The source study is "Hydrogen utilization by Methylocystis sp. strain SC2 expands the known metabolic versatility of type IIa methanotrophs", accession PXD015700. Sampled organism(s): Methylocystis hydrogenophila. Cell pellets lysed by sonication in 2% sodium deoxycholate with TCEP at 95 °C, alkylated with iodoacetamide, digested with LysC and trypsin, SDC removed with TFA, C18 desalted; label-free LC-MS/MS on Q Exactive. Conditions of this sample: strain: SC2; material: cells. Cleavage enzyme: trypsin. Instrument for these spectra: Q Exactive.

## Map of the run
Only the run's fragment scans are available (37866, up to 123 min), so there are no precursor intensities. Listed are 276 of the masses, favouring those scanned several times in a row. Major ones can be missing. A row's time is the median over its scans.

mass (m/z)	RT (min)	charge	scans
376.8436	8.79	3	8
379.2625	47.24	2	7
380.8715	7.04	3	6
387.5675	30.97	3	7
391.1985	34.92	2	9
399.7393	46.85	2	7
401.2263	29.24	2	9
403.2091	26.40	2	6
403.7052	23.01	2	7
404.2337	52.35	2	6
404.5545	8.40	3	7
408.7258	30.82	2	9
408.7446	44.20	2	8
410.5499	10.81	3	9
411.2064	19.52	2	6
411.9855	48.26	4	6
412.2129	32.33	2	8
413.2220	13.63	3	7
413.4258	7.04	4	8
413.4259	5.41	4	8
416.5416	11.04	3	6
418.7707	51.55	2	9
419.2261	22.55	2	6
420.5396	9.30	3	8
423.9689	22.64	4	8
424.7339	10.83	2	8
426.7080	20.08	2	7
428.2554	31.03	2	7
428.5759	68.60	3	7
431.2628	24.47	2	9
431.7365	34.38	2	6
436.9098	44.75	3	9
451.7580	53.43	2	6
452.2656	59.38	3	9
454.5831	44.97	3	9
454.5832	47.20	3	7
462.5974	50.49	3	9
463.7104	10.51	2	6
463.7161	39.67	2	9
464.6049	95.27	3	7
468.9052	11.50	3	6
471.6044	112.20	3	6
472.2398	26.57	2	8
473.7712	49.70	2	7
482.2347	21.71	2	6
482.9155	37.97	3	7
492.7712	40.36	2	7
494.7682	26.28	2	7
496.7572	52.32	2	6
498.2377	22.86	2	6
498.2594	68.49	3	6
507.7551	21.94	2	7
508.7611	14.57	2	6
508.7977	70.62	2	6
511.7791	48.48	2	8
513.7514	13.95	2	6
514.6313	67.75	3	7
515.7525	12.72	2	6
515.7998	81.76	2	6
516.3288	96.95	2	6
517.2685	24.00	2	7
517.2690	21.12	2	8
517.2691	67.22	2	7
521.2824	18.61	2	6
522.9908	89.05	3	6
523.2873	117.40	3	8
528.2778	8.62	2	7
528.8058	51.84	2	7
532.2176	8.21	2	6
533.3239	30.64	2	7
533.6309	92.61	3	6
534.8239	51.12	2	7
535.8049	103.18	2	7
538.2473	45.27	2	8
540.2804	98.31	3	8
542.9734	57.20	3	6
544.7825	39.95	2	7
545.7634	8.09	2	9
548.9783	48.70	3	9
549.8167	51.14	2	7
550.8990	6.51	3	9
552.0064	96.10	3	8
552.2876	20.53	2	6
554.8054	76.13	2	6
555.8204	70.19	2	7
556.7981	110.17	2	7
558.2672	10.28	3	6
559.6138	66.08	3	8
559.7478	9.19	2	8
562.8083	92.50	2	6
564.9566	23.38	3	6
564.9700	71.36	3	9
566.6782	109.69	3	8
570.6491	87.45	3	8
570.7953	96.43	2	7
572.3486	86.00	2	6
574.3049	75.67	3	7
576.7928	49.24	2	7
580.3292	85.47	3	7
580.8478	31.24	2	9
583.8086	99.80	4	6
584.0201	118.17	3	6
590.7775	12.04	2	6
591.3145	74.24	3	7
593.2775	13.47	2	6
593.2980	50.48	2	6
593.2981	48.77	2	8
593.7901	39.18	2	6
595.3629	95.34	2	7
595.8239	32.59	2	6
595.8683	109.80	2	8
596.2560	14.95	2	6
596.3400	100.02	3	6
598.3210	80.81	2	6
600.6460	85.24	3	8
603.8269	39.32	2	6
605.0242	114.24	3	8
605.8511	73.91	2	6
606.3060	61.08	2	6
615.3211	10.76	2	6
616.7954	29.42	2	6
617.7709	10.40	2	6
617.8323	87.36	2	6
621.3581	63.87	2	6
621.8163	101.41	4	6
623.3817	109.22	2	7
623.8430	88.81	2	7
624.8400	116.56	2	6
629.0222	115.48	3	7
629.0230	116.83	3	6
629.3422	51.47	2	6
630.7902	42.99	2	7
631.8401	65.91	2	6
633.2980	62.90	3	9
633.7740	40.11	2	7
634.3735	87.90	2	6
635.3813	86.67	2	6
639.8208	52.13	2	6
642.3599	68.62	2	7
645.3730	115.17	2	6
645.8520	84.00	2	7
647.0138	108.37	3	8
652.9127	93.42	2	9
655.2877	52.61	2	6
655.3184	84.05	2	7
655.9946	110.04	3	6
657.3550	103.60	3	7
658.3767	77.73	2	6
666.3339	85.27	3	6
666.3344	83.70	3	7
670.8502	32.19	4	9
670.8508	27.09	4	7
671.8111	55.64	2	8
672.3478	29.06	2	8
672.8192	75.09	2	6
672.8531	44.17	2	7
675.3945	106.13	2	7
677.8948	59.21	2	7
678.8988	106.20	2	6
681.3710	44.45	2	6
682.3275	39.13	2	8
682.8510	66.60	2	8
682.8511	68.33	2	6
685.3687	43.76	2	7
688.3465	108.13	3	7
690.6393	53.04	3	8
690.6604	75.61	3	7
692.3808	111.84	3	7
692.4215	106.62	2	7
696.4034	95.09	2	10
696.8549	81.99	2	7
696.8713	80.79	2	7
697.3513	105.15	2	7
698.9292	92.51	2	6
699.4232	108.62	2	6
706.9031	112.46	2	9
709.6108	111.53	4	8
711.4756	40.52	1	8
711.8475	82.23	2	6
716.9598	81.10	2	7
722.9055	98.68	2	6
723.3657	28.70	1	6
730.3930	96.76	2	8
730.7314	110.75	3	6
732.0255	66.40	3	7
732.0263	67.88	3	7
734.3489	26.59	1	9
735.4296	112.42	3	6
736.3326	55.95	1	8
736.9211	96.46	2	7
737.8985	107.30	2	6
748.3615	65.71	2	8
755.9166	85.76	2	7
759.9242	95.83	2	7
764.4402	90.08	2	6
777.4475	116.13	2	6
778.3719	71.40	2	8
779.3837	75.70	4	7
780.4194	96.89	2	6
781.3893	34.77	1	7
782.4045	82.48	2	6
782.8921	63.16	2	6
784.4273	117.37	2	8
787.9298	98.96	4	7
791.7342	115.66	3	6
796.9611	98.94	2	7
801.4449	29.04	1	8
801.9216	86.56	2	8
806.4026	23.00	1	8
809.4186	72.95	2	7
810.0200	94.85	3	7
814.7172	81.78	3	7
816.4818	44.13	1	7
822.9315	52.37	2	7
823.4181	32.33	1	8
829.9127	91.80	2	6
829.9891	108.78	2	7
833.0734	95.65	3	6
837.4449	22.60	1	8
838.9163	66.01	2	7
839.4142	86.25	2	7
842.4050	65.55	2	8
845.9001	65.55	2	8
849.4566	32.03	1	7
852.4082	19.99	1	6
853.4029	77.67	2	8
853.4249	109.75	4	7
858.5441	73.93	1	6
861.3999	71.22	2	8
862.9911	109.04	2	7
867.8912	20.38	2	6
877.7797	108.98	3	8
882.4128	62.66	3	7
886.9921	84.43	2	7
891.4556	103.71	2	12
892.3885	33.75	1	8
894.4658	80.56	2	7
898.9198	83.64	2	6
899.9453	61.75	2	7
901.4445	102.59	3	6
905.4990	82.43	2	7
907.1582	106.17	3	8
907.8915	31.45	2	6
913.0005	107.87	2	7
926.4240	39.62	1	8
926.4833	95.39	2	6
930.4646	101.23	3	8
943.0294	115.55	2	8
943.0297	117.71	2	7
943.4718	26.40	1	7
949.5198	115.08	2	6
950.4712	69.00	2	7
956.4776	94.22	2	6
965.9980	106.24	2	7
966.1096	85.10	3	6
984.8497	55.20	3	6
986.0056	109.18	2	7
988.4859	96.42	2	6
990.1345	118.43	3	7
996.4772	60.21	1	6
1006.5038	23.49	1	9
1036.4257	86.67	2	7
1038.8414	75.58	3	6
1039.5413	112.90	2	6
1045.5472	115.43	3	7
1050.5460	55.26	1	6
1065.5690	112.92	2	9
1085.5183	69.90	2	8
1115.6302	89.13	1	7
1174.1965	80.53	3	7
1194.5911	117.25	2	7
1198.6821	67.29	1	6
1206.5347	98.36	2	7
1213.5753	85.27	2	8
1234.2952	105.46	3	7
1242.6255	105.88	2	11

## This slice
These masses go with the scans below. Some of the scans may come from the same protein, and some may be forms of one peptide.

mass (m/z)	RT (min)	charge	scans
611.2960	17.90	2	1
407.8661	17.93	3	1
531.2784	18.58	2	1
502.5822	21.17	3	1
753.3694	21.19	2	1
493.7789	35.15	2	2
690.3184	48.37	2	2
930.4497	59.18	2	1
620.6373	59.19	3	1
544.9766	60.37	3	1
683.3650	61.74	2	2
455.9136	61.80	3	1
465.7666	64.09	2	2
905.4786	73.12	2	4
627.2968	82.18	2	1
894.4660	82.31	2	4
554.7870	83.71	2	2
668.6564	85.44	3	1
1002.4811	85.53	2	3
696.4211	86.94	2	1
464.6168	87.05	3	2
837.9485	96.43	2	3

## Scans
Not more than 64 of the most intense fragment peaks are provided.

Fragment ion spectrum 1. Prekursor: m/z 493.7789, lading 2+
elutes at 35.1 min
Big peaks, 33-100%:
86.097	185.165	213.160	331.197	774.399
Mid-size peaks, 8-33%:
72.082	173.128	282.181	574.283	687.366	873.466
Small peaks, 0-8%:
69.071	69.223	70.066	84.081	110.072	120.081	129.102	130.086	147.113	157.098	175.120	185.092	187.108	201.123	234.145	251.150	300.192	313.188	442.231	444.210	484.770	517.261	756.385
ID: IVSLGGEPSK 0.99
Protein: PA2169 family four-helix-bundle protein (F7D13_15465, A0ABX6EMV2, Methylocystis rosea)
Fragment ions:
- Imm-P, 70.066
- Imm-V, 72.082
- Imm-K-NH3, 84.081
- Imm-L/I, 86.097
- y1-H2O+, 129.102
- y1-NH3+, 130.086
- y1+, 147.113
- internal PS-CO, 157.098
- internal SL-CO, 173.128
- internal PS, 185.092
- a2+, 185.165
- internal VS, 187.108
- internal SL, 201.123
- b2+, 213.160
- y2+, 234.145
- b3-H2O+, 282.181
- b3+, 300.192
- y3-H2O+, 313.188
- y3+, 331.197
- y4-H2O+, 442.231
- precursor-H2O++, 484.770
- y5+, 517.261
- y6+, 574.283
- y7+, 687.366
- y8-H2O+, 756.385
- y8+, 774.399
- y9+, 873.466

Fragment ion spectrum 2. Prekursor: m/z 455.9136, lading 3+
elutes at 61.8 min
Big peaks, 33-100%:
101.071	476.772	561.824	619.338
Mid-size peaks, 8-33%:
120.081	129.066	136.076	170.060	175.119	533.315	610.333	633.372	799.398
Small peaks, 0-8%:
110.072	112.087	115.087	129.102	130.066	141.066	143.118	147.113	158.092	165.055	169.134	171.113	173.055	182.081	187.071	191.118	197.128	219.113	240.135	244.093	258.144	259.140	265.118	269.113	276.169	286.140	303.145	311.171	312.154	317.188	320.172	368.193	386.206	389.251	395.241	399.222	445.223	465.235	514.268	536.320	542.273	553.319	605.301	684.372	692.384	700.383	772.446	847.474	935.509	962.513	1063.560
ID: GADGLYRPFLTR 0.99
Protein: Blue-light-activated histidine kinase (F7D13_10095, A0ABX6EJP3, Methylocystis rosea)
Fragment ions:
- a2+, 101.071
- Imm-R-NH3, 112.087
- Imm-F, 120.081
- b2+, 129.066
- Imm-Y, 136.076
- internal GL-CO, 143.118
- y1-NH3+, 158.092
- internal GL, 171.113
- internal DG, 173.055
- y1+, 175.119
- internal AD, 187.071
- b3+, 244.093
- y2-NH3+, 259.140
- y2+, 276.169
- internal DGL, 286.140
- y5++, 317.188
- internal YR, 320.172
- y3+, 389.251
- y6++, 395.241
- y7++, 476.772
- y8++, 533.315
- y4+, 536.320
- y9++, 561.824
- y10-H2O++, 610.333
- y10++, 619.338
- y5+, 633.372
- y6-NH3+, 772.446
- y7-NH3+, 935.509

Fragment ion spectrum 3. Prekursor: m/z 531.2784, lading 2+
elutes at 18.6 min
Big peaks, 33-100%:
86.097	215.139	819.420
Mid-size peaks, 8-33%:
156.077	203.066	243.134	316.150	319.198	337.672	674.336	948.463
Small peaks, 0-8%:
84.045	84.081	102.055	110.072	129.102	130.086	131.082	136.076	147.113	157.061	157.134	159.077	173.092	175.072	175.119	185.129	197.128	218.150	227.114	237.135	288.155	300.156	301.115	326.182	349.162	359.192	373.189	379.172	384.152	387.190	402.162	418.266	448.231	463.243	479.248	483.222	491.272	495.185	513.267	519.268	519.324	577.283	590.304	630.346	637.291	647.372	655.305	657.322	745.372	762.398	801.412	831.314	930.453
ID: LEGDQTVTAK 0.99
Protein: TIGR01620 family protein (F7D13_15405, A0ABX6ELB0, Methylocystis rosea)
Fragment ions:
- Imm-E-H2O, 84.045
- Imm-K-NH3, 84.081
- Imm-L/I, 86.097
- Imm-E, 102.055
- y1-H2O+, 129.102
- y1-NH3+, 130.086
- y1+, 147.113
- internal TA, 173.092
- a2+, 215.139
- y2+, 218.150
- b2+, 243.134
- b3+, 300.156
- internal GDQ, 301.115
- y3+, 319.198
- y7-NH3++, 373.189
- internal GDQT, 402.162
- y4+, 418.266
- y6-NH3+, 630.346
- y6+, 647.372
- y7-NH3+, 745.372
- y7+, 762.398
- y8-H2O+, 801.412
- y8+, 819.420
- y9-H2O+, 930.453
- y9+, 948.463

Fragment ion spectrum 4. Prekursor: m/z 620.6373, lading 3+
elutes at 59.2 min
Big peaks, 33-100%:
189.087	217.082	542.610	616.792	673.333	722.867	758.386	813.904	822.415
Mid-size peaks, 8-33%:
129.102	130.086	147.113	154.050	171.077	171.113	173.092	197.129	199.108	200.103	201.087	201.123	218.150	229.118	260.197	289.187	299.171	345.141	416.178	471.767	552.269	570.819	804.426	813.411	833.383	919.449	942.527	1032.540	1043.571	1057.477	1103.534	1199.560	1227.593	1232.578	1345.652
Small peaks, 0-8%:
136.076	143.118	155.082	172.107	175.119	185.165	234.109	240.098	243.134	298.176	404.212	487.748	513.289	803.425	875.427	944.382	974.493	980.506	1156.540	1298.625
ID: SEQAVLEEVERGEDAAK 0.99
Protein: PA2169 family four-helix-bundle protein (F7D13_15465, A0ABX6EMV2, Methylocystis rosea)
Fragment ions:
- y1-H2O+, 129.102
- y1-NH3+, 130.086
- internal AV-CO, 143.118
- y1+, 147.113
- internal AV, 171.113
- internal QA-CO, 172.107
- a2+, 189.087
- internal QA, 200.103
- y2-NH3+, 201.123
- b2+, 217.082
- y2+, 218.150
- internal EV, 229.118
- internal LE, 243.134
- y3+, 289.187
- internal QAV, 299.171
- b3+, 345.141
- y4+, 404.212
- b4+, 416.178
- y9++, 487.748
- y10++, 552.269
- y11++, 616.792
- y12++, 673.333
- y13++, 722.867
- y14++, 758.386
- y15-H2O++, 813.411
- y15-NH3++, 813.904
- y15++, 822.415
- y8+, 875.427
- y9+, 974.493
- y10+, 1103.534
- y11+, 1232.578
- y12+, 1345.652
Probable co-eluting peptide: VPTPNVSAVDLK (2+, m/z 620.35): b2+ 197.129, y2+ 260.197, b3+ 298.176, y9+ 942.527, b10+ 980.506, y10+ 1043.571

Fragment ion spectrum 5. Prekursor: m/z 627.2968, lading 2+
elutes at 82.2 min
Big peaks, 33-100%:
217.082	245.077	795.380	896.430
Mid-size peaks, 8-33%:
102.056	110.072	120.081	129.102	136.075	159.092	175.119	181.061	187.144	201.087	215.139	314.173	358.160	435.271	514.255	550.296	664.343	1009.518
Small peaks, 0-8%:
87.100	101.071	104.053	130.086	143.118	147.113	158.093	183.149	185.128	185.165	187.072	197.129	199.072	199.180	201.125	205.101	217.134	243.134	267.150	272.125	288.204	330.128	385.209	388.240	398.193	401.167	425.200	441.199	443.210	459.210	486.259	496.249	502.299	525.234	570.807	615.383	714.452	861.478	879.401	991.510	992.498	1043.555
ID: DELTMNDFLR 0.99
Protein: (2Fe-2S)-binding protein (EHO51_03530, A0A3G8M4B1, Methylocystis rosea)
Fragment ions:
- Imm-E, 102.056
- Imm-M, 104.053
- Imm-F, 120.081
- y1-NH3+, 158.093
- y1+, 175.119
- internal LT-CO, 187.144
- internal LT-H2O, 197.129
- internal LT, 215.139
- a2+, 217.082
- internal EL, 243.134
- b2+, 245.077
- y2+, 288.204
- b3+, 358.160
- y6++, 398.193
- y3+, 435.271
- b4-H2O+, 441.199
- b4+, 459.210
- y8-H2O++, 496.249
- y4+, 550.296
- y5+, 664.343
- y6+, 795.380
- y7-NH3+, 879.401
- y7+, 896.430
- y8-H2O+, 991.510
- y8-NH3+, 992.498
- y8+, 1009.518

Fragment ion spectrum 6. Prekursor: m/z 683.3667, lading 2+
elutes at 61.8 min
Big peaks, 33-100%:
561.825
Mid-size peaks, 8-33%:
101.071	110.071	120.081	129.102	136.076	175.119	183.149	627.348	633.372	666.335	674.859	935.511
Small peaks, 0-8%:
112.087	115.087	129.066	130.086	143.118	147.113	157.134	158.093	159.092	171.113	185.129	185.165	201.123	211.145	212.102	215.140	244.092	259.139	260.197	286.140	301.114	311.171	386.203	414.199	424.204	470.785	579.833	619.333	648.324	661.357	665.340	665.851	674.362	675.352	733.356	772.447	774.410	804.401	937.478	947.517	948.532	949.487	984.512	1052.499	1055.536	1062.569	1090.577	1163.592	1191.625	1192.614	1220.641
Same neutral mass as scan 2, in a different charge state and at about the same time. Recurring here: that scan's b2+, b3+, y1+, y5+, y9++ and y10++.
ID: GADGLYRPFLTR 0.99
Protein: Blue-light-activated histidine kinase (F7D13_10095, A0ABX6EJP3, Methylocystis rosea)
Fragment ions:
- a2+, 101.071
- Imm-R-NH3, 112.087
- Imm-F, 120.081
- b2+, 129.066
- Imm-Y, 136.076
- internal GL-CO, 143.118
- y1-NH3+, 158.093
- internal GL, 171.113
- y1+, 175.119
- internal LT, 215.140
- b3+, 244.092
- y2-NH3+, 259.139
- internal DGL, 286.140
- b4+, 301.114
- a5+, 386.203
- b5+, 414.199
- y9++, 561.825
- y10++, 619.333
- y5+, 633.372
- precursor-H2O++, 674.362
- precursor-NH3++, 674.859
- b7+, 733.356
- y6-NH3+, 772.447
- y7-NH3+, 935.511
- a10+, 1062.569
- b10+, 1090.577
- b11+, 1191.625
- y10-NH3+, 1220.641

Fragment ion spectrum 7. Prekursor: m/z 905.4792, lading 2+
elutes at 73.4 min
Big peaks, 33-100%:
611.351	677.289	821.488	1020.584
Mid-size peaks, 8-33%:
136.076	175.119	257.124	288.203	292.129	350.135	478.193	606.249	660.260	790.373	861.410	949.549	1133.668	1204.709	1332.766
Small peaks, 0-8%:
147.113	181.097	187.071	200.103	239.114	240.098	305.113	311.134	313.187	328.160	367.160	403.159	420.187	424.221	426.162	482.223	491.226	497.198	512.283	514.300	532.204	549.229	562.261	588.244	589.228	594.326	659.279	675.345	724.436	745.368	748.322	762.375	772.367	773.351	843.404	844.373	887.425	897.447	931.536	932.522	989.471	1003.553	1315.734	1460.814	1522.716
ID: DAYQQAIAQPLPPEIR 0.99
Protein: PA2169 family four-helix-bundle protein (F7D13_15465, A0ABX6EMV2, Methylocystis rosea)
Fragment ions:
- Imm-Y, 136.076
- y1+, 175.119
- b2+, 187.071
- internal QA, 200.103
- internal QQ, 257.124
- y2+, 288.203
- internal YQ, 292.129
- internal QAI, 313.187
- internal QQA, 328.160
- b3+, 350.135
- internal YQQ, 420.187
- b4+, 478.193
- internal AYQQ, 491.226
- y4+, 514.300
- b5-H2O+, 588.244
- b5-NH3+, 589.228
- y5-NH3+, 594.326
- b5+, 606.249
- y5+, 611.351
- b6-H2O+, 659.279
- b6-NH3+, 660.260
- b6+, 677.289
- y6+, 724.436
- a7+, 762.375
- b7-H2O+, 772.367
- b7-NH3+, 773.351
- b7+, 790.373
- y7+, 821.488
- b8-H2O+, 843.404
- b8+, 861.410
- y8-H2O+, 931.536
- y8-NH3+, 932.522
- y8+, 949.549
- b9+, 989.471
- y9-NH3+, 1003.553
- y9+, 1020.584
- y10+, 1133.668
- y11+, 1204.709
- y12-NH3+, 1315.734
- y12+, 1332.766
- y13+, 1460.814

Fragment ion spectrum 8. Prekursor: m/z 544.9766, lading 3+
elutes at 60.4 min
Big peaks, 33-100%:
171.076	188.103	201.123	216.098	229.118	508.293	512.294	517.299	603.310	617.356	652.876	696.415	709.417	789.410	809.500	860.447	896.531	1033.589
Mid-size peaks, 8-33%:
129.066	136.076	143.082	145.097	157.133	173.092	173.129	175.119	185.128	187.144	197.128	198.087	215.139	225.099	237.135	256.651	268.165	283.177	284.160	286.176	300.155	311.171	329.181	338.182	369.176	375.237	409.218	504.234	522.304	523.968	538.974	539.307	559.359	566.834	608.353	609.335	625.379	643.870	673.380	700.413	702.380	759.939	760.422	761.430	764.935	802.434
ID: NTLATVHSIALHSLR 0.99
Protein: Blue-light-activated histidine kinase (F7D13_10095, A0ABX6EJP3, Methylocystis rosea)
Fragment ions:
- internal AT-CO, 145.097
- internal LA-CO, 157.133
- internal AT, 173.092
- internal TV-CO, 173.129
- y1+, 175.119
- internal LA, 185.128
- internal TL-CO, 187.144
- a2+, 188.103
- internal TL-H2O, 197.128
- b2-H2O+, 198.087
- internal TV, 201.123
- internal TL, 215.139
- b2+, 216.098
- internal HS, 225.099
- internal VH, 237.135
- y4++, 256.651
- internal TLA-H2O, 268.165
- internal TLA, 286.176
- b3-H2O+, 311.171
- b3+, 329.181
- internal TVH, 338.182
- y3+, 375.237
- internal ATVH, 409.218
- y9-H2O++, 508.293
- y4+, 512.294
- y9++, 517.299
- precursor-H2O+++, 538.974
- precursor-NH3+++, 539.307
- y10++, 566.834
- y5-NH3+, 608.353
- y11++, 617.356
- y5+, 625.379
- y12-H2O++, 643.870
- y12++, 652.876
- y6+, 696.415
- y13-H2O++, 700.413
- y13++, 709.417
- y14++, 759.939
- y7+, 809.500
- y8+, 896.531
- y9+, 1033.589

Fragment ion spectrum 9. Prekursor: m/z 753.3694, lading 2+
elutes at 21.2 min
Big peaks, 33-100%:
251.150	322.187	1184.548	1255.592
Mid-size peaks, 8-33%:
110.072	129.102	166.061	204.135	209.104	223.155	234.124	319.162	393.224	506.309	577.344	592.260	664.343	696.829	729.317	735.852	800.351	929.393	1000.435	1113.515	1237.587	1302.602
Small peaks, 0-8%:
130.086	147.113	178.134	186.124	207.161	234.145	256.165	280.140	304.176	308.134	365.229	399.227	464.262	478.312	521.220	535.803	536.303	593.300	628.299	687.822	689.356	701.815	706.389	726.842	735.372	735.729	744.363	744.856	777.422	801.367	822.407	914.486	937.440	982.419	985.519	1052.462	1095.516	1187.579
ID: LHAALAEAHASDDGK 0.99
Protein: TIGR01620 family protein (F7D13_15405, A0ABX6ELB0, Methylocystis rosea)
Fragment ions:
- Imm-H, 110.072
- y1-H2O+, 129.102
- y1-NH3+, 130.086
- y1+, 147.113
- y2-H2O+, 186.124
- y2+, 204.135
- internal HA, 209.104
- a2+, 223.155
- b2+, 251.150
- internal AAL, 256.165
- internal HAA, 280.140
- b3-H2O+, 304.176
- y3+, 319.162
- b3+, 322.187
- a4+, 365.229
- b4+, 393.224
- a5+, 478.312
- b5+, 506.309
- y5+, 521.220
- b6+, 577.344
- y6+, 592.260
- y13++, 628.299
- y14-H2O++, 687.822
- y14++, 696.829
- b7+, 706.389
- y7+, 729.317
- precursor-H2O++, 744.363
- precursor-NH3++, 744.856
- b8+, 777.422
- y8+, 800.351
- b9+, 914.486
- y9+, 929.393
- y10-H2O+, 982.419
- b10+, 985.519
- y10+, 1000.435
- y11-H2O+, 1095.516
- y11+, 1113.515
- y12+, 1184.548
- b12+, 1187.579
- y13-H2O+, 1237.587
- y13+, 1255.592
- b13+, 1302.602

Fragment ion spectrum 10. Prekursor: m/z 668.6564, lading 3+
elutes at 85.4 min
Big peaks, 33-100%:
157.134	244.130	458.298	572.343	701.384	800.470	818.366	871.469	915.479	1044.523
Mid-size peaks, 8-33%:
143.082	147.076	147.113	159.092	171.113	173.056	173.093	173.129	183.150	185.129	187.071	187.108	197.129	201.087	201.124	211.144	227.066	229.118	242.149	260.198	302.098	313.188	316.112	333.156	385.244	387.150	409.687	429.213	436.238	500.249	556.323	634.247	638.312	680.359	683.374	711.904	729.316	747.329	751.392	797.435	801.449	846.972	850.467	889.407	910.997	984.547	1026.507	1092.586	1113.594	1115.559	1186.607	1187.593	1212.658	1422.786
ID: DGEQGFLAAAEDVENPTLK 0.99
Protein: PA2169 family four-helix-bundle protein (F7D13_15465, A0ABX6EMV2, Methylocystis rosea)
Fragment ions:
- internal AA, 143.082
- y1+, 147.113
- internal LA-CO, 157.134
- b2+, 173.056
- internal AE-CO, 173.093
- internal LA, 185.129
- internal GE, 187.071
- internal AE, 201.087
- internal VE-CO, 201.124
- internal VE, 229.118
- y2+, 260.198
- b3+, 302.098
- internal AED, 316.112
- internal QGF, 333.156
- internal AAED, 387.150
- y4+, 458.298
- y5+, 572.343
- b6+, 634.247
- y6-H2O+, 683.374
- y6+, 701.384
- b7-H2O+, 729.316
- b7+, 747.329
- b8+, 818.366
- b9+, 889.407
- y8+, 915.479
- y9-H2O+, 1026.507
- y9+, 1044.523
- y10+, 1115.559
- y11+, 1186.607

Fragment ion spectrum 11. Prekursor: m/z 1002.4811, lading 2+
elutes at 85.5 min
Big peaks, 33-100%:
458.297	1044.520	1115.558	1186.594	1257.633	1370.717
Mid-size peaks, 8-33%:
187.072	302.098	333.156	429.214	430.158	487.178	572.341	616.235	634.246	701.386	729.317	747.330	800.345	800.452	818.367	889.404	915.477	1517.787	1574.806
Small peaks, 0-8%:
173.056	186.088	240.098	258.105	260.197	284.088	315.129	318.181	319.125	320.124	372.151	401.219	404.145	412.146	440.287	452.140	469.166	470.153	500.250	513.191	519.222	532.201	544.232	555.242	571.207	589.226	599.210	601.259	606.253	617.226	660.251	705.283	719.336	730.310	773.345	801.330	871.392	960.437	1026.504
Same neutral mass as scan 10, in a different charge state and at about the same time. Shared peaks include that scan's y2+, y4+, y5+, y6+, y8+, y9+, y10+ and y11+.
ID: DGEQGFLAAAEDVENPTLK 0.99
Protein: PA2169 family four-helix-bundle protein (F7D13_15465, A0ABX6EMV2, Methylocystis rosea)
Fragment ions:
- b2+, 173.056
- internal QG, 186.088
- internal GE, 187.072
- y2+, 260.197
- b3-H2O+, 284.088
- b3+, 302.098
- internal GEQ, 315.129
- internal GFL, 318.181
- internal QGF, 333.156
- internal GEQG, 372.151
- b4-H2O+, 412.146
- b4+, 430.158
- y4-H2O+, 440.287
- y4+, 458.297
- b5-H2O+, 469.166
- b5-NH3+, 470.153
- b5+, 487.178
- y5+, 572.341
- a6+, 606.253
- b6-H2O+, 616.235
- b6-NH3+, 617.226
- b6+, 634.246
- y6+, 701.386
- a7+, 719.336
- b7-H2O+, 729.317
- b7-NH3+, 730.310
- b7+, 747.330
- y7+, 800.452
- b8+, 818.367
- b9-H2O+, 871.392
- b9+, 889.404
- y8+, 915.477
- b10+, 960.437
- y9-H2O+, 1026.504
- y9+, 1044.520
- y10+, 1115.558
- y11+, 1186.594
- y12+, 1257.633
- y13+, 1370.717
- y14+, 1517.787
- y15+, 1574.806

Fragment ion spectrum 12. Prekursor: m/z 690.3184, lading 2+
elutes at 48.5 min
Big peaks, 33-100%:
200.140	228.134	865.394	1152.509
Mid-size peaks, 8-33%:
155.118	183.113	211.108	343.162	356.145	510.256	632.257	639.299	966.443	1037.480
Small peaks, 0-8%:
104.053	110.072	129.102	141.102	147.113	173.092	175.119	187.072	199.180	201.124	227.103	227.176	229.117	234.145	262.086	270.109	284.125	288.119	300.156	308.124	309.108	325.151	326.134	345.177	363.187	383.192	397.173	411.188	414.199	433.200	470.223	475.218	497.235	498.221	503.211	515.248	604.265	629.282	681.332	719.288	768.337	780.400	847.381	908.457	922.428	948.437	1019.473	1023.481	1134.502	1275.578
ID: NLDATPEEFESK 0.99
Protein: Cupredoxin domain-containing protein (F7D13_08635, A0ABX6EHH9, Methylocystis rosea)
Fragment ions:
- y1-H2O+, 129.102
- y1+, 147.113
- internal AT, 173.092
- internal DA, 187.072
- a2+, 200.140
- internal LD-CO, 201.124
- b2-NH3+, 211.108
- internal PE, 227.103
- b2+, 228.134
- internal LD, 229.117
- y2+, 234.145
- internal DAT-H2O, 270.109
- internal DAT, 288.119
- internal LDA, 300.156
- b3-H2O+, 325.151
- b3-NH3+, 326.134
- b3+, 343.162
- y3-H2O+, 345.177
- internal PEE, 356.145
- y3+, 363.187
- b4-NH3+, 397.173
- b4+, 414.199
- y7++, 433.200
- b5-H2O+, 497.235
- b5-NH3+, 498.221
- internal PEEF, 503.211
- y4+, 510.256
- b5+, 515.248
- internal PEEFE, 632.257
- y5+, 639.299
- internal PEEFES, 719.288
- y6+, 768.337
- y7-H2O+, 847.381
- y7+, 865.394
- y8-H2O+, 948.437
- y8+, 966.443
- y9-H2O+, 1019.473
- y9+, 1037.480
- y10-H2O+, 1134.502
- y10+, 1152.509

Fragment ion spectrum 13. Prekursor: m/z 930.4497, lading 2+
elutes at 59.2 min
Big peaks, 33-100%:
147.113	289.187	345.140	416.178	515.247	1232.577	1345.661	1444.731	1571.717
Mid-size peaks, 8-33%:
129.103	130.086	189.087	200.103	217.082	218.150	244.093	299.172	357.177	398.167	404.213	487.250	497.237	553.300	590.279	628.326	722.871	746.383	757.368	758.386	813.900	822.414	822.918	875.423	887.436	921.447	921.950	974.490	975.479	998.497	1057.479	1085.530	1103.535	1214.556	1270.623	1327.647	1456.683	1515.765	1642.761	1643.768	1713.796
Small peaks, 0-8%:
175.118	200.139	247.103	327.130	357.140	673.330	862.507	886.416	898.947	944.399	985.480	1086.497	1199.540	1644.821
Same neutral mass as scan 4, in a different charge state and at about the same time. The peaks in common include scan 4's y9+, y10+, y11+, y12+, y12++, y13++, y14++ and y15++.
ID: SEQAVLEEVERGEDAAK 0.99
Protein: PA2169 family four-helix-bundle protein (F7D13_15465, A0ABX6EMV2, Methylocystis rosea)
Fragment ions:
- y1-H2O+, 129.103
- y1-NH3+, 130.086
- y1+, 147.113
- a2+, 189.087
- internal QA, 200.103
- y2-H2O+, 200.139
- b2+, 217.082
- y2+, 218.150
- y3+, 289.187
- internal QAV, 299.172
- b3-H2O+, 327.130
- b3+, 345.140
- b4-H2O+, 398.167
- y4+, 404.213
- b4+, 416.178
- a5+, 487.250
- b5-H2O+, 497.237
- b5+, 515.247
- y6+, 590.279
- b6+, 628.326
- y12++, 673.330
- y13++, 722.871
- y7+, 746.383
- b7+, 757.368
- y14++, 758.386
- y15-NH3++, 813.900
- y15++, 822.414
- y15++ M+1, 822.918
- y8+, 875.423
- b8+, 886.416
- precursor-H2O++, 921.447
- precursor-H2O++ M+1, 921.950
- y9+, 974.490
- b9+, 985.480
- y10-H2O+, 1085.530
- y10-NH3+, 1086.497
- y10+, 1103.535
- y11-H2O+, 1214.556
- y11+, 1232.577
- b11+, 1270.623
- b12+, 1327.647
- y12+, 1345.661
- y13+, 1444.731
- b13+, 1456.683
- y14+, 1515.765
- b14+, 1571.717
- b15+, 1642.761
- b15+ M+1, 1643.768
- b16+, 1713.796

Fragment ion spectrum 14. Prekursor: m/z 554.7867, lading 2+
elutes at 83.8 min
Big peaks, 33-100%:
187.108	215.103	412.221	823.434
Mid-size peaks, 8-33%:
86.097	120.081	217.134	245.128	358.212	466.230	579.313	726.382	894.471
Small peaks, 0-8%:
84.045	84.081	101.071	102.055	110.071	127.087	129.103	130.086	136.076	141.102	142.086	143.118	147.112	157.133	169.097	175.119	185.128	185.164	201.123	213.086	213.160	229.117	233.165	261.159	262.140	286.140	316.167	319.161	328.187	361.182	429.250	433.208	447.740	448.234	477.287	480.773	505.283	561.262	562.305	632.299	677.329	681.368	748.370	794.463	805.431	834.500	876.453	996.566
ID: DVAPFLFGDK 0.99
Protein: TIGR01620 family protein (F7D13_15405, A0ABX6ELB0, Methylocystis rosea)
Fragment ions:
- Imm-K-NH3, 84.081
- Imm-L/I, 86.097
- Imm-F, 120.081
- y1-H2O+, 129.103
- y1-NH3+, 130.086
- internal AP-CO, 141.102
- y1+, 147.112
- internal AP, 169.097
- a2+, 187.108
- b2+, 215.103
- internal PF-CO, 217.134
- internal FL-CO, 233.165
- internal PF, 245.128
- internal FL, 261.159
- y2+, 262.140
- b3+, 286.140
- internal APF, 316.167
- y3+, 319.161
- internal PFL, 358.212
- y7++, 412.221
- internal APFL, 429.250
- internal LFGD, 433.208
- y8++, 447.740
- y4+, 466.230
- internal PFLF, 505.283
- internal PFLFG, 562.305
- y5+, 579.313
- internal PFLFGD, 677.329
- y6+, 726.382
- y7-H2O+, 805.431
- y7+, 823.434
- y8+, 894.471

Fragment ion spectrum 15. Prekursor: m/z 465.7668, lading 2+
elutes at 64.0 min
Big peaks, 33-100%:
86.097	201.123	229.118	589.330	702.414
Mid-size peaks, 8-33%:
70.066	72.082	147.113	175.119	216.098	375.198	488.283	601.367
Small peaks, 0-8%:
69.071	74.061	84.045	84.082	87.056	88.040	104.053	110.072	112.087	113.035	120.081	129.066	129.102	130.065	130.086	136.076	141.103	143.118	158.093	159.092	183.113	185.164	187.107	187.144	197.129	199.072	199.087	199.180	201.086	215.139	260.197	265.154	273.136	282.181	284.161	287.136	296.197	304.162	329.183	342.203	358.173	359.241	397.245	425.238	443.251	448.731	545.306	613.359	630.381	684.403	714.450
ID: DLITLAER 0.99
Protein: TIGR01620 family protein (F7D13_15405, A0ABX6ELB0, Methylocystis rosea)
Fragment ions:
- Imm-T, 74.061
- Imm-E-H2O, 84.045
- Imm-L/I, 86.097
- a1+, 88.040
- Imm-R-NH3, 112.087
- y1-NH3+, 158.093
- y1+, 175.119
- internal IT-CO, 187.144
- internal IT-H2O, 197.129
- internal AE, 201.086
- a2+, 201.123
- internal IT, 215.139
- b2+, 229.118
- y2-NH3+, 287.136
- y2+, 304.162
- b3+, 342.203
- y3-NH3+, 358.173
- y3+, 375.198
- b4-H2O+, 425.238
- b4+, 443.251
- y4+, 488.283
- y5+, 589.330
- y6-H2O+, 684.403
- y6+, 702.414

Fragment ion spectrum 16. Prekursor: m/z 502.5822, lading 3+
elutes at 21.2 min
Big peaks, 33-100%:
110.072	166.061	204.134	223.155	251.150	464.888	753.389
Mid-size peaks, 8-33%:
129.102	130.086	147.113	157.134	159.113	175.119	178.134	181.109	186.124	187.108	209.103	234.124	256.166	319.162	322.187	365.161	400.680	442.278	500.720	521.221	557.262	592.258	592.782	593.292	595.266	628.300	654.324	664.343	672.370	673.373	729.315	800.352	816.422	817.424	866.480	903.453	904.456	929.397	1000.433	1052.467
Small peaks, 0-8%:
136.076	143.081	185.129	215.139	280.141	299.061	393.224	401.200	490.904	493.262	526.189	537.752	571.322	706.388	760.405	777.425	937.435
Same neutral mass as scan 9, at another charge and at about the same time. Recurring here: that scan's y3+, y5+, y6+, y7+, y8+, y9+, y10+ and y13++.
ID: LHAALAEAHASDDGK 0.99
Protein: TIGR01620 family protein (F7D13_15405, A0ABX6ELB0, Methylocystis rosea)
Fragment ions:
- Imm-H, 110.072
- y1-H2O+, 129.102
- y1-NH3+, 130.086
- internal AA, 143.081
- y1+, 147.113
- internal AL-CO, 157.134
- internal HA-CO, 181.109
- internal AL, 185.129
- y2-H2O+, 186.124
- y2-NH3+, 187.108
- y2+, 204.134
- internal HA, 209.103
- a2+, 223.155
- b2+, 251.150
- internal AAL, 256.166
- internal HAA, 280.141
- y3+, 319.162
- b3+, 322.187
- y7++, 365.161
- b4+, 393.224
- y8++, 400.680
- y14+++, 464.888
- b10++, 493.262
- y10++, 500.720
- y5+, 521.221
- y11++, 557.262
- y6+, 592.258
- y12++, 592.782
- y13++, 628.300
- b7+, 706.388
- y7+, 729.315
- b8+, 777.425
- y8+, 800.352
- y9+, 929.397
- y10+, 1000.433

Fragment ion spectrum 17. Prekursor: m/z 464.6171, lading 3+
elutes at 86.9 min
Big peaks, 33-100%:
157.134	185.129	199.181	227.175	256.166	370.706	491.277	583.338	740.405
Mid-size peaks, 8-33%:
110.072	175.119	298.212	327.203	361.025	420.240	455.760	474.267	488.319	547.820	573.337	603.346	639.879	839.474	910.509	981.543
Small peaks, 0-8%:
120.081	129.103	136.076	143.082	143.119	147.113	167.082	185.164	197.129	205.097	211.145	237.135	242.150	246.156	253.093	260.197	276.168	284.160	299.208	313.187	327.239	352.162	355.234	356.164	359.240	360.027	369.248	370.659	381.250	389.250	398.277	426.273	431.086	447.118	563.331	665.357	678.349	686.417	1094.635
ID: LLALAAVHDVLTR 0.99
Protein: Blue-light-activated histidine kinase (F7D13_10095, A0ABX6EJP3, Methylocystis rosea)
Fragment ions:
- Imm-H, 110.072
- internal AA, 143.082
- internal LA-CO, 157.134
- y1+, 175.119
- internal LA, 185.129
- a2+, 199.181
- b2+, 227.175
- internal VH, 237.135
- internal AAV, 242.150
- internal HD, 253.093
- internal ALA, 256.166
- y2+, 276.168
- b3+, 298.212
- internal ALAA, 327.203
- internal VHD, 352.162
- internal LAAV, 355.234
- internal LALA, 369.248
- y6++, 370.706
- y3+, 389.250
- y7++, 420.240
- y8++, 455.760
- y4+, 488.319
- y9++, 491.277
- y10++, 547.820
- y11++, 583.338
- y5+, 603.346
- y12++, 639.879
- y6+, 740.405
- y7+, 839.474
- y8+, 910.509
- y9+, 981.543
- y10+, 1094.635

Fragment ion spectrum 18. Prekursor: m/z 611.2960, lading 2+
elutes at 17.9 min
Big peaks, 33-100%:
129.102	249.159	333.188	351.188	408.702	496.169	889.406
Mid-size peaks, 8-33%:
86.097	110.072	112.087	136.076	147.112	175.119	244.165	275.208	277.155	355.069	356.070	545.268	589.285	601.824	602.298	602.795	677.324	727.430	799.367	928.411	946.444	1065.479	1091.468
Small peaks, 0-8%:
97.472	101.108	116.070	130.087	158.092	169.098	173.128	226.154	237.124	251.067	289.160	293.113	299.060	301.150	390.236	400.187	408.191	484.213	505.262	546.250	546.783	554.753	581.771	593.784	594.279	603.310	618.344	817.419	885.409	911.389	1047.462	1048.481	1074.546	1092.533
ID: LYEDRPDTGR 0.99
Protein: TIGR01620 family protein (F7D13_15405, A0ABX6ELB0, Methylocystis rosea)
Fragment ions:
- Imm-L/I, 86.097
- Imm-R-NH3, 112.087
- Imm-Y, 136.076
- y1-NH3+, 158.092
- y1+, 175.119
- a2+, 249.159
- b2+, 277.155
- internal YE, 293.113
- y3+, 333.188
- y6++, 351.188
- y7-NH3++, 400.187
- y7++, 408.702
- internal DRPD, 484.213
- y5+, 545.268
- y9++, 554.753
- precursor-H2O++, 602.298
- precursor-H2O++ M+1, 602.795
- b5+, 677.324
- y7-NH3+, 799.367
- b7+, 889.406
- y8-NH3+, 928.411
- y9-NH3+, 1091.468

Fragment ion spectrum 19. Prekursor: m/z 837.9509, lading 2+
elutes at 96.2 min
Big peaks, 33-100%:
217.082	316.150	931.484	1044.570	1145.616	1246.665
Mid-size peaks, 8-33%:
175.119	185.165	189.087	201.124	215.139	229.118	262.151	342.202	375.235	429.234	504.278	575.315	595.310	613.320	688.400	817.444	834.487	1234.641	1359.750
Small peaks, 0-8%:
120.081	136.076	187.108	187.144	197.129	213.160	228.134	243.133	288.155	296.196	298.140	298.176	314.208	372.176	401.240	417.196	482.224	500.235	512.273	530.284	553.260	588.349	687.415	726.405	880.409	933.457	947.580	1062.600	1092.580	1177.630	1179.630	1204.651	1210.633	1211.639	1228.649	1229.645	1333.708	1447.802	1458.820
ID: SEVITTLNELAEISR 0.99
Protein: PA2169 family four-helix-bundle protein (F7D13_15465, A0ABX6EMV2, Methylocystis rosea)
Fragment ions:
- y1+, 175.119
- internal VI-CO, 185.165
- internal IT-CO, 187.144
- a2+, 189.087
- internal IT-H2O, 197.129
- internal IS, 201.124
- internal VI, 213.160
- internal IT, 215.139
- b2+, 217.082
- internal LN, 228.134
- internal EV, 229.118
- internal EL, 243.133
- y2+, 262.151
- a3+, 288.155
- internal VIT-H2O, 296.196
- b3-H2O+, 298.140
- internal VIT, 314.208
- b3+, 316.150
- internal EVI, 342.202
- y3+, 375.235
- a4+, 401.240
- b4+, 429.234
- y4+, 504.278
- b5-H2O+, 512.273
- b5+, 530.284
- y5+, 575.315
- b6-H2O+, 613.320
- y6+, 688.400
- b7-H2O+, 726.405
- y7+, 817.444
- y8+, 931.484
- y9+, 1044.570
- y10+, 1145.616
- y11-H2O+, 1228.649
- y11-NH3+, 1229.645
- y11+, 1246.665
- y12+, 1359.750
- y13+, 1458.820

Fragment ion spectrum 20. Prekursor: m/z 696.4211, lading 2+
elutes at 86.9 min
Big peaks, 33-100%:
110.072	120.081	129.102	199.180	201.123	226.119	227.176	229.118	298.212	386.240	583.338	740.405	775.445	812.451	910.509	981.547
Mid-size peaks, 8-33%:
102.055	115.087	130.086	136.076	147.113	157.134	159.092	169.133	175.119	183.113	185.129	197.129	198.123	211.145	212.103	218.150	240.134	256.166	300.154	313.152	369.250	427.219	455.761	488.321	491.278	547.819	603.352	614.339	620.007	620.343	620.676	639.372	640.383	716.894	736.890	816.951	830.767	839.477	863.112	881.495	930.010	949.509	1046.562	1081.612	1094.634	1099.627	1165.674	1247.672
Same neutral mass as scan 17, at another charge and at about the same time. The peaks in common include scan 17's y7+, y8+, y8++, y9+, y9++, y10+, y10++ and y11++.
ID: LLALAAVHDVLTR 0.99
Protein: Blue-light-activated histidine kinase (F7D13_10095, A0ABX6EJP3, Methylocystis rosea)
Fragment ions:
- Imm-H, 110.072
- internal LA-CO, 157.134
- y1+, 175.119
- internal LA, 185.129
- a2+, 199.180
- b2+, 227.176
- internal ALA, 256.166
- b3+, 298.212
- internal LALA, 369.250
- y8++, 455.761
- y4+, 488.321
- y9++, 491.278
- y10++, 547.819
- y11++, 583.338
- y5+, 603.352
- y6+, 740.405
- y7+, 839.477
- y8+, 910.509
- y9+, 981.547
- y10+, 1094.634
- y11+, 1165.674

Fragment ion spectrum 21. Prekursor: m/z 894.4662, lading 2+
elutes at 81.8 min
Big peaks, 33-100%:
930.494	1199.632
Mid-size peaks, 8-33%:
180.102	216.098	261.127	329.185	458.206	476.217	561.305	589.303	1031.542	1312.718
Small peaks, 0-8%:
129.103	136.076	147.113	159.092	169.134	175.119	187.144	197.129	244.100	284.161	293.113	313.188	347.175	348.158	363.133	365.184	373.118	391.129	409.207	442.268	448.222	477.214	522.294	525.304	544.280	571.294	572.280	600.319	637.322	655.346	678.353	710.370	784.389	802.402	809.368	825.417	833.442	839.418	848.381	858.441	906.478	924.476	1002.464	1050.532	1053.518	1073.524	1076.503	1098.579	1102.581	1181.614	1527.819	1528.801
ID: none found

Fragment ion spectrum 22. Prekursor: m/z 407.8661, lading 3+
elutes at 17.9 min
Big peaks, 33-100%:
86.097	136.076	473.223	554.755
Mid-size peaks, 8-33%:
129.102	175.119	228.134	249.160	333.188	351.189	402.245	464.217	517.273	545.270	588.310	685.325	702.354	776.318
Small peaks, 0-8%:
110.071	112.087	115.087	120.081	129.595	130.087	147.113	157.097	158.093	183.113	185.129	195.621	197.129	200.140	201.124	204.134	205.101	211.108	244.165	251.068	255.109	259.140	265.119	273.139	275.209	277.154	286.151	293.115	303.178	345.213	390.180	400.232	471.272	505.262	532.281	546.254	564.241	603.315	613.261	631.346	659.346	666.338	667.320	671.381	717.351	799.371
The same neutral mass as scan 18, in a different charge state and at about the same time. Shared peaks include scan 18's b2+, y1+, y3+, y5+, y6++ and y9++.
ID: LYEDRPDTGR 0.99
Protein: TIGR01620 family protein (F7D13_15405, A0ABX6ELB0, Methylocystis rosea)
Fragment ions:
- Imm-L/I, 86.097
- Imm-R-NH3, 112.087
- Imm-Y, 136.076
- y1-NH3+, 158.093
- y1+, 175.119
- a2+, 249.160
- internal YE-CO, 265.119
- y5++, 273.139
- b2+, 277.154
- internal YE, 293.115
- y3+, 333.188
- y6++, 351.189
- y8-H2O++, 464.217
- y8++, 473.223
- y5+, 545.270
- y9++, 554.755
- internal YEDR, 564.241
- y7-NH3+, 799.371
Probable co-eluting peptide: GVAAGVEGR (2+, m/z 408.22): b2+ 157.097, b3+ 228.134, y5+ 517.273, y6+ 588.310, y7+ 659.346

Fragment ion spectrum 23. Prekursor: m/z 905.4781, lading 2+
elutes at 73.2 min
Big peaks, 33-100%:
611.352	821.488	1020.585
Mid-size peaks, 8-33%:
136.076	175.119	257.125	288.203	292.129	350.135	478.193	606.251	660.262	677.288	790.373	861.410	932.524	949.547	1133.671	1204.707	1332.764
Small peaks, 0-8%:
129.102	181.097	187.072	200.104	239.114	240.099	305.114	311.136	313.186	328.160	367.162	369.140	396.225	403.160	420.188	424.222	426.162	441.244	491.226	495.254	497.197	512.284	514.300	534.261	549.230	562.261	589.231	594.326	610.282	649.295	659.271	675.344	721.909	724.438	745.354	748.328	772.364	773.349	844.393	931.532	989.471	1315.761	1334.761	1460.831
The same precursor as scan 7 and at about the same time. The peaks in common include scan 7's y6+, y7+, y8+, y9+, y10+, y11+, y12+ and y13+.
ID: DAYQQAIAQPLPPEIR 0.99
Protein: PA2169 family four-helix-bundle protein (F7D13_15465, A0ABX6EMV2, Methylocystis rosea)
Fragment ions:
- Imm-Y, 136.076
- y1+, 175.119
- b2+, 187.072
- internal QA, 200.104
- internal QQ, 257.125
- y2+, 288.203
- internal YQ, 292.129
- internal QAI, 313.186
- internal QQA, 328.160
- b3+, 350.135
- internal YQQ, 420.188
- internal QQAI, 441.244
- b4+, 478.193
- internal AYQQ, 491.226
- y4+, 514.300
- b5-NH3+, 589.231
- y5-NH3+, 594.326
- b5+, 606.251
- y5+, 611.352
- a6+, 649.295
- b6-NH3+, 660.262
- b6+, 677.288
- y13-H2O++, 721.909
- y6+, 724.438
- b7-H2O+, 772.364
- b7-NH3+, 773.349
- b7+, 790.373
- y7+, 821.488
- b8-NH3+, 844.393
- b8+, 861.410
- y8-H2O+, 931.532
- y8-NH3+, 932.524
- y8+, 949.547
- b9+, 989.471
- y9+, 1020.585
- y10+, 1133.671
- y11+, 1204.707
- y12+, 1332.764
- y13+, 1460.831

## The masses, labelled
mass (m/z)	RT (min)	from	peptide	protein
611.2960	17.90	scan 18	LYEDRPDTGR	TIGR01620 family protein (A0ABX6ELB0)
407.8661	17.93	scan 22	LYEDRPDTGR	TIGR01620 family protein (A0ABX6ELB0)
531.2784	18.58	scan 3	LEGDQTVTAK	TIGR01620 family protein (A0ABX6ELB0)
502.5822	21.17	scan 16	LHAALAEAHASDDGK	TIGR01620 family protein (A0ABX6ELB0)
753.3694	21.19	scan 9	LHAALAEAHASDDGK	TIGR01620 family protein (A0ABX6ELB0)
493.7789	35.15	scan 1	IVSLGGEPSK	PA2169 family four-helix-bundle protein (A0ABX6EMV2)
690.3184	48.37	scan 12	NLDATPEEFESK	Cupredoxin domain-containing protein (A0ABX6EHH9)
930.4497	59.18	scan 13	SEQAVLEEVERGEDAAK	PA2169 family four-helix-bundle protein (A0ABX6EMV2)
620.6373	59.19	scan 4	SEQAVLEEVERGEDAAK	PA2169 family four-helix-bundle protein (A0ABX6EMV2)
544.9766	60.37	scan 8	NTLATVHSIALHSLR	Blue-light-activated histidine kinase (A0ABX6EJP3)
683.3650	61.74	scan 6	GADGLYRPFLTR	Blue-light-activated histidine kinase (A0ABX6EJP3)
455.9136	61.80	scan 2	GADGLYRPFLTR	Blue-light-activated histidine kinase (A0ABX6EJP3)
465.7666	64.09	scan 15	DLITLAER	TIGR01620 family protein (A0ABX6ELB0)
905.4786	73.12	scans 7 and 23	DAYQQAIAQPLPPEIR	PA2169 family four-helix-bundle protein (A0ABX6EMV2)
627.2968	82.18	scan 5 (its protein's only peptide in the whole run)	DELTMNDFLR	(2Fe-2S)-binding protein (A0A3G8M4B1) (rests on one peptide)
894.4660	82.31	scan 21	unknown	-
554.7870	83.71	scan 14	DVAPFLFGDK	TIGR01620 family protein (A0ABX6ELB0)
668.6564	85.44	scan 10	DGEQGFLAAAEDVENPTLK	PA2169 family four-helix-bundle protein (A0ABX6EMV2)
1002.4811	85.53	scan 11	DGEQGFLAAAEDVENPTLK	PA2169 family four-helix-bundle protein (A0ABX6EMV2)
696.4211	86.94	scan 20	LLALAAVHDVLTR	Blue-light-activated histidine kinase (A0ABX6EJP3)
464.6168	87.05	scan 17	LLALAAVHDVLTR	Blue-light-activated histidine kinase (A0ABX6EJP3)
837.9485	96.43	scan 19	SEVITTLNELAEISR	PA2169 family four-helix-bundle protein (A0ABX6EMV2)

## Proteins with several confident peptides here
- Scans 1, 4, 7, 10, 11, 13, 19 and 23: 5 peptides of PA2169 family four-helix-bundle protein (F7D13_15465, A0ABX6EMV2, Methylocystis rosea). These scans cover residues 4-37, 58-67 and 90-122 of its 146 residues.
- Scans 2, 6, 8, 17 and 20: 3 peptides of Blue-light-activated histidine kinase (F7D13_10095, A0ABX6EJP3, Methylocystis rosea). These scans cover residues 94-105, 148-162 and 176-188 of its 328 residues.
- Scans 3, 9, 14, 15, 16, 18 and 22: 5 peptides of TIGR01620 family protein (F7D13_15405, A0ABX6ELB0, Methylocystis rosea). These scans cover residues 14-23, 149-163, 175-184, 201-208 and 346-355 of its 358 residues.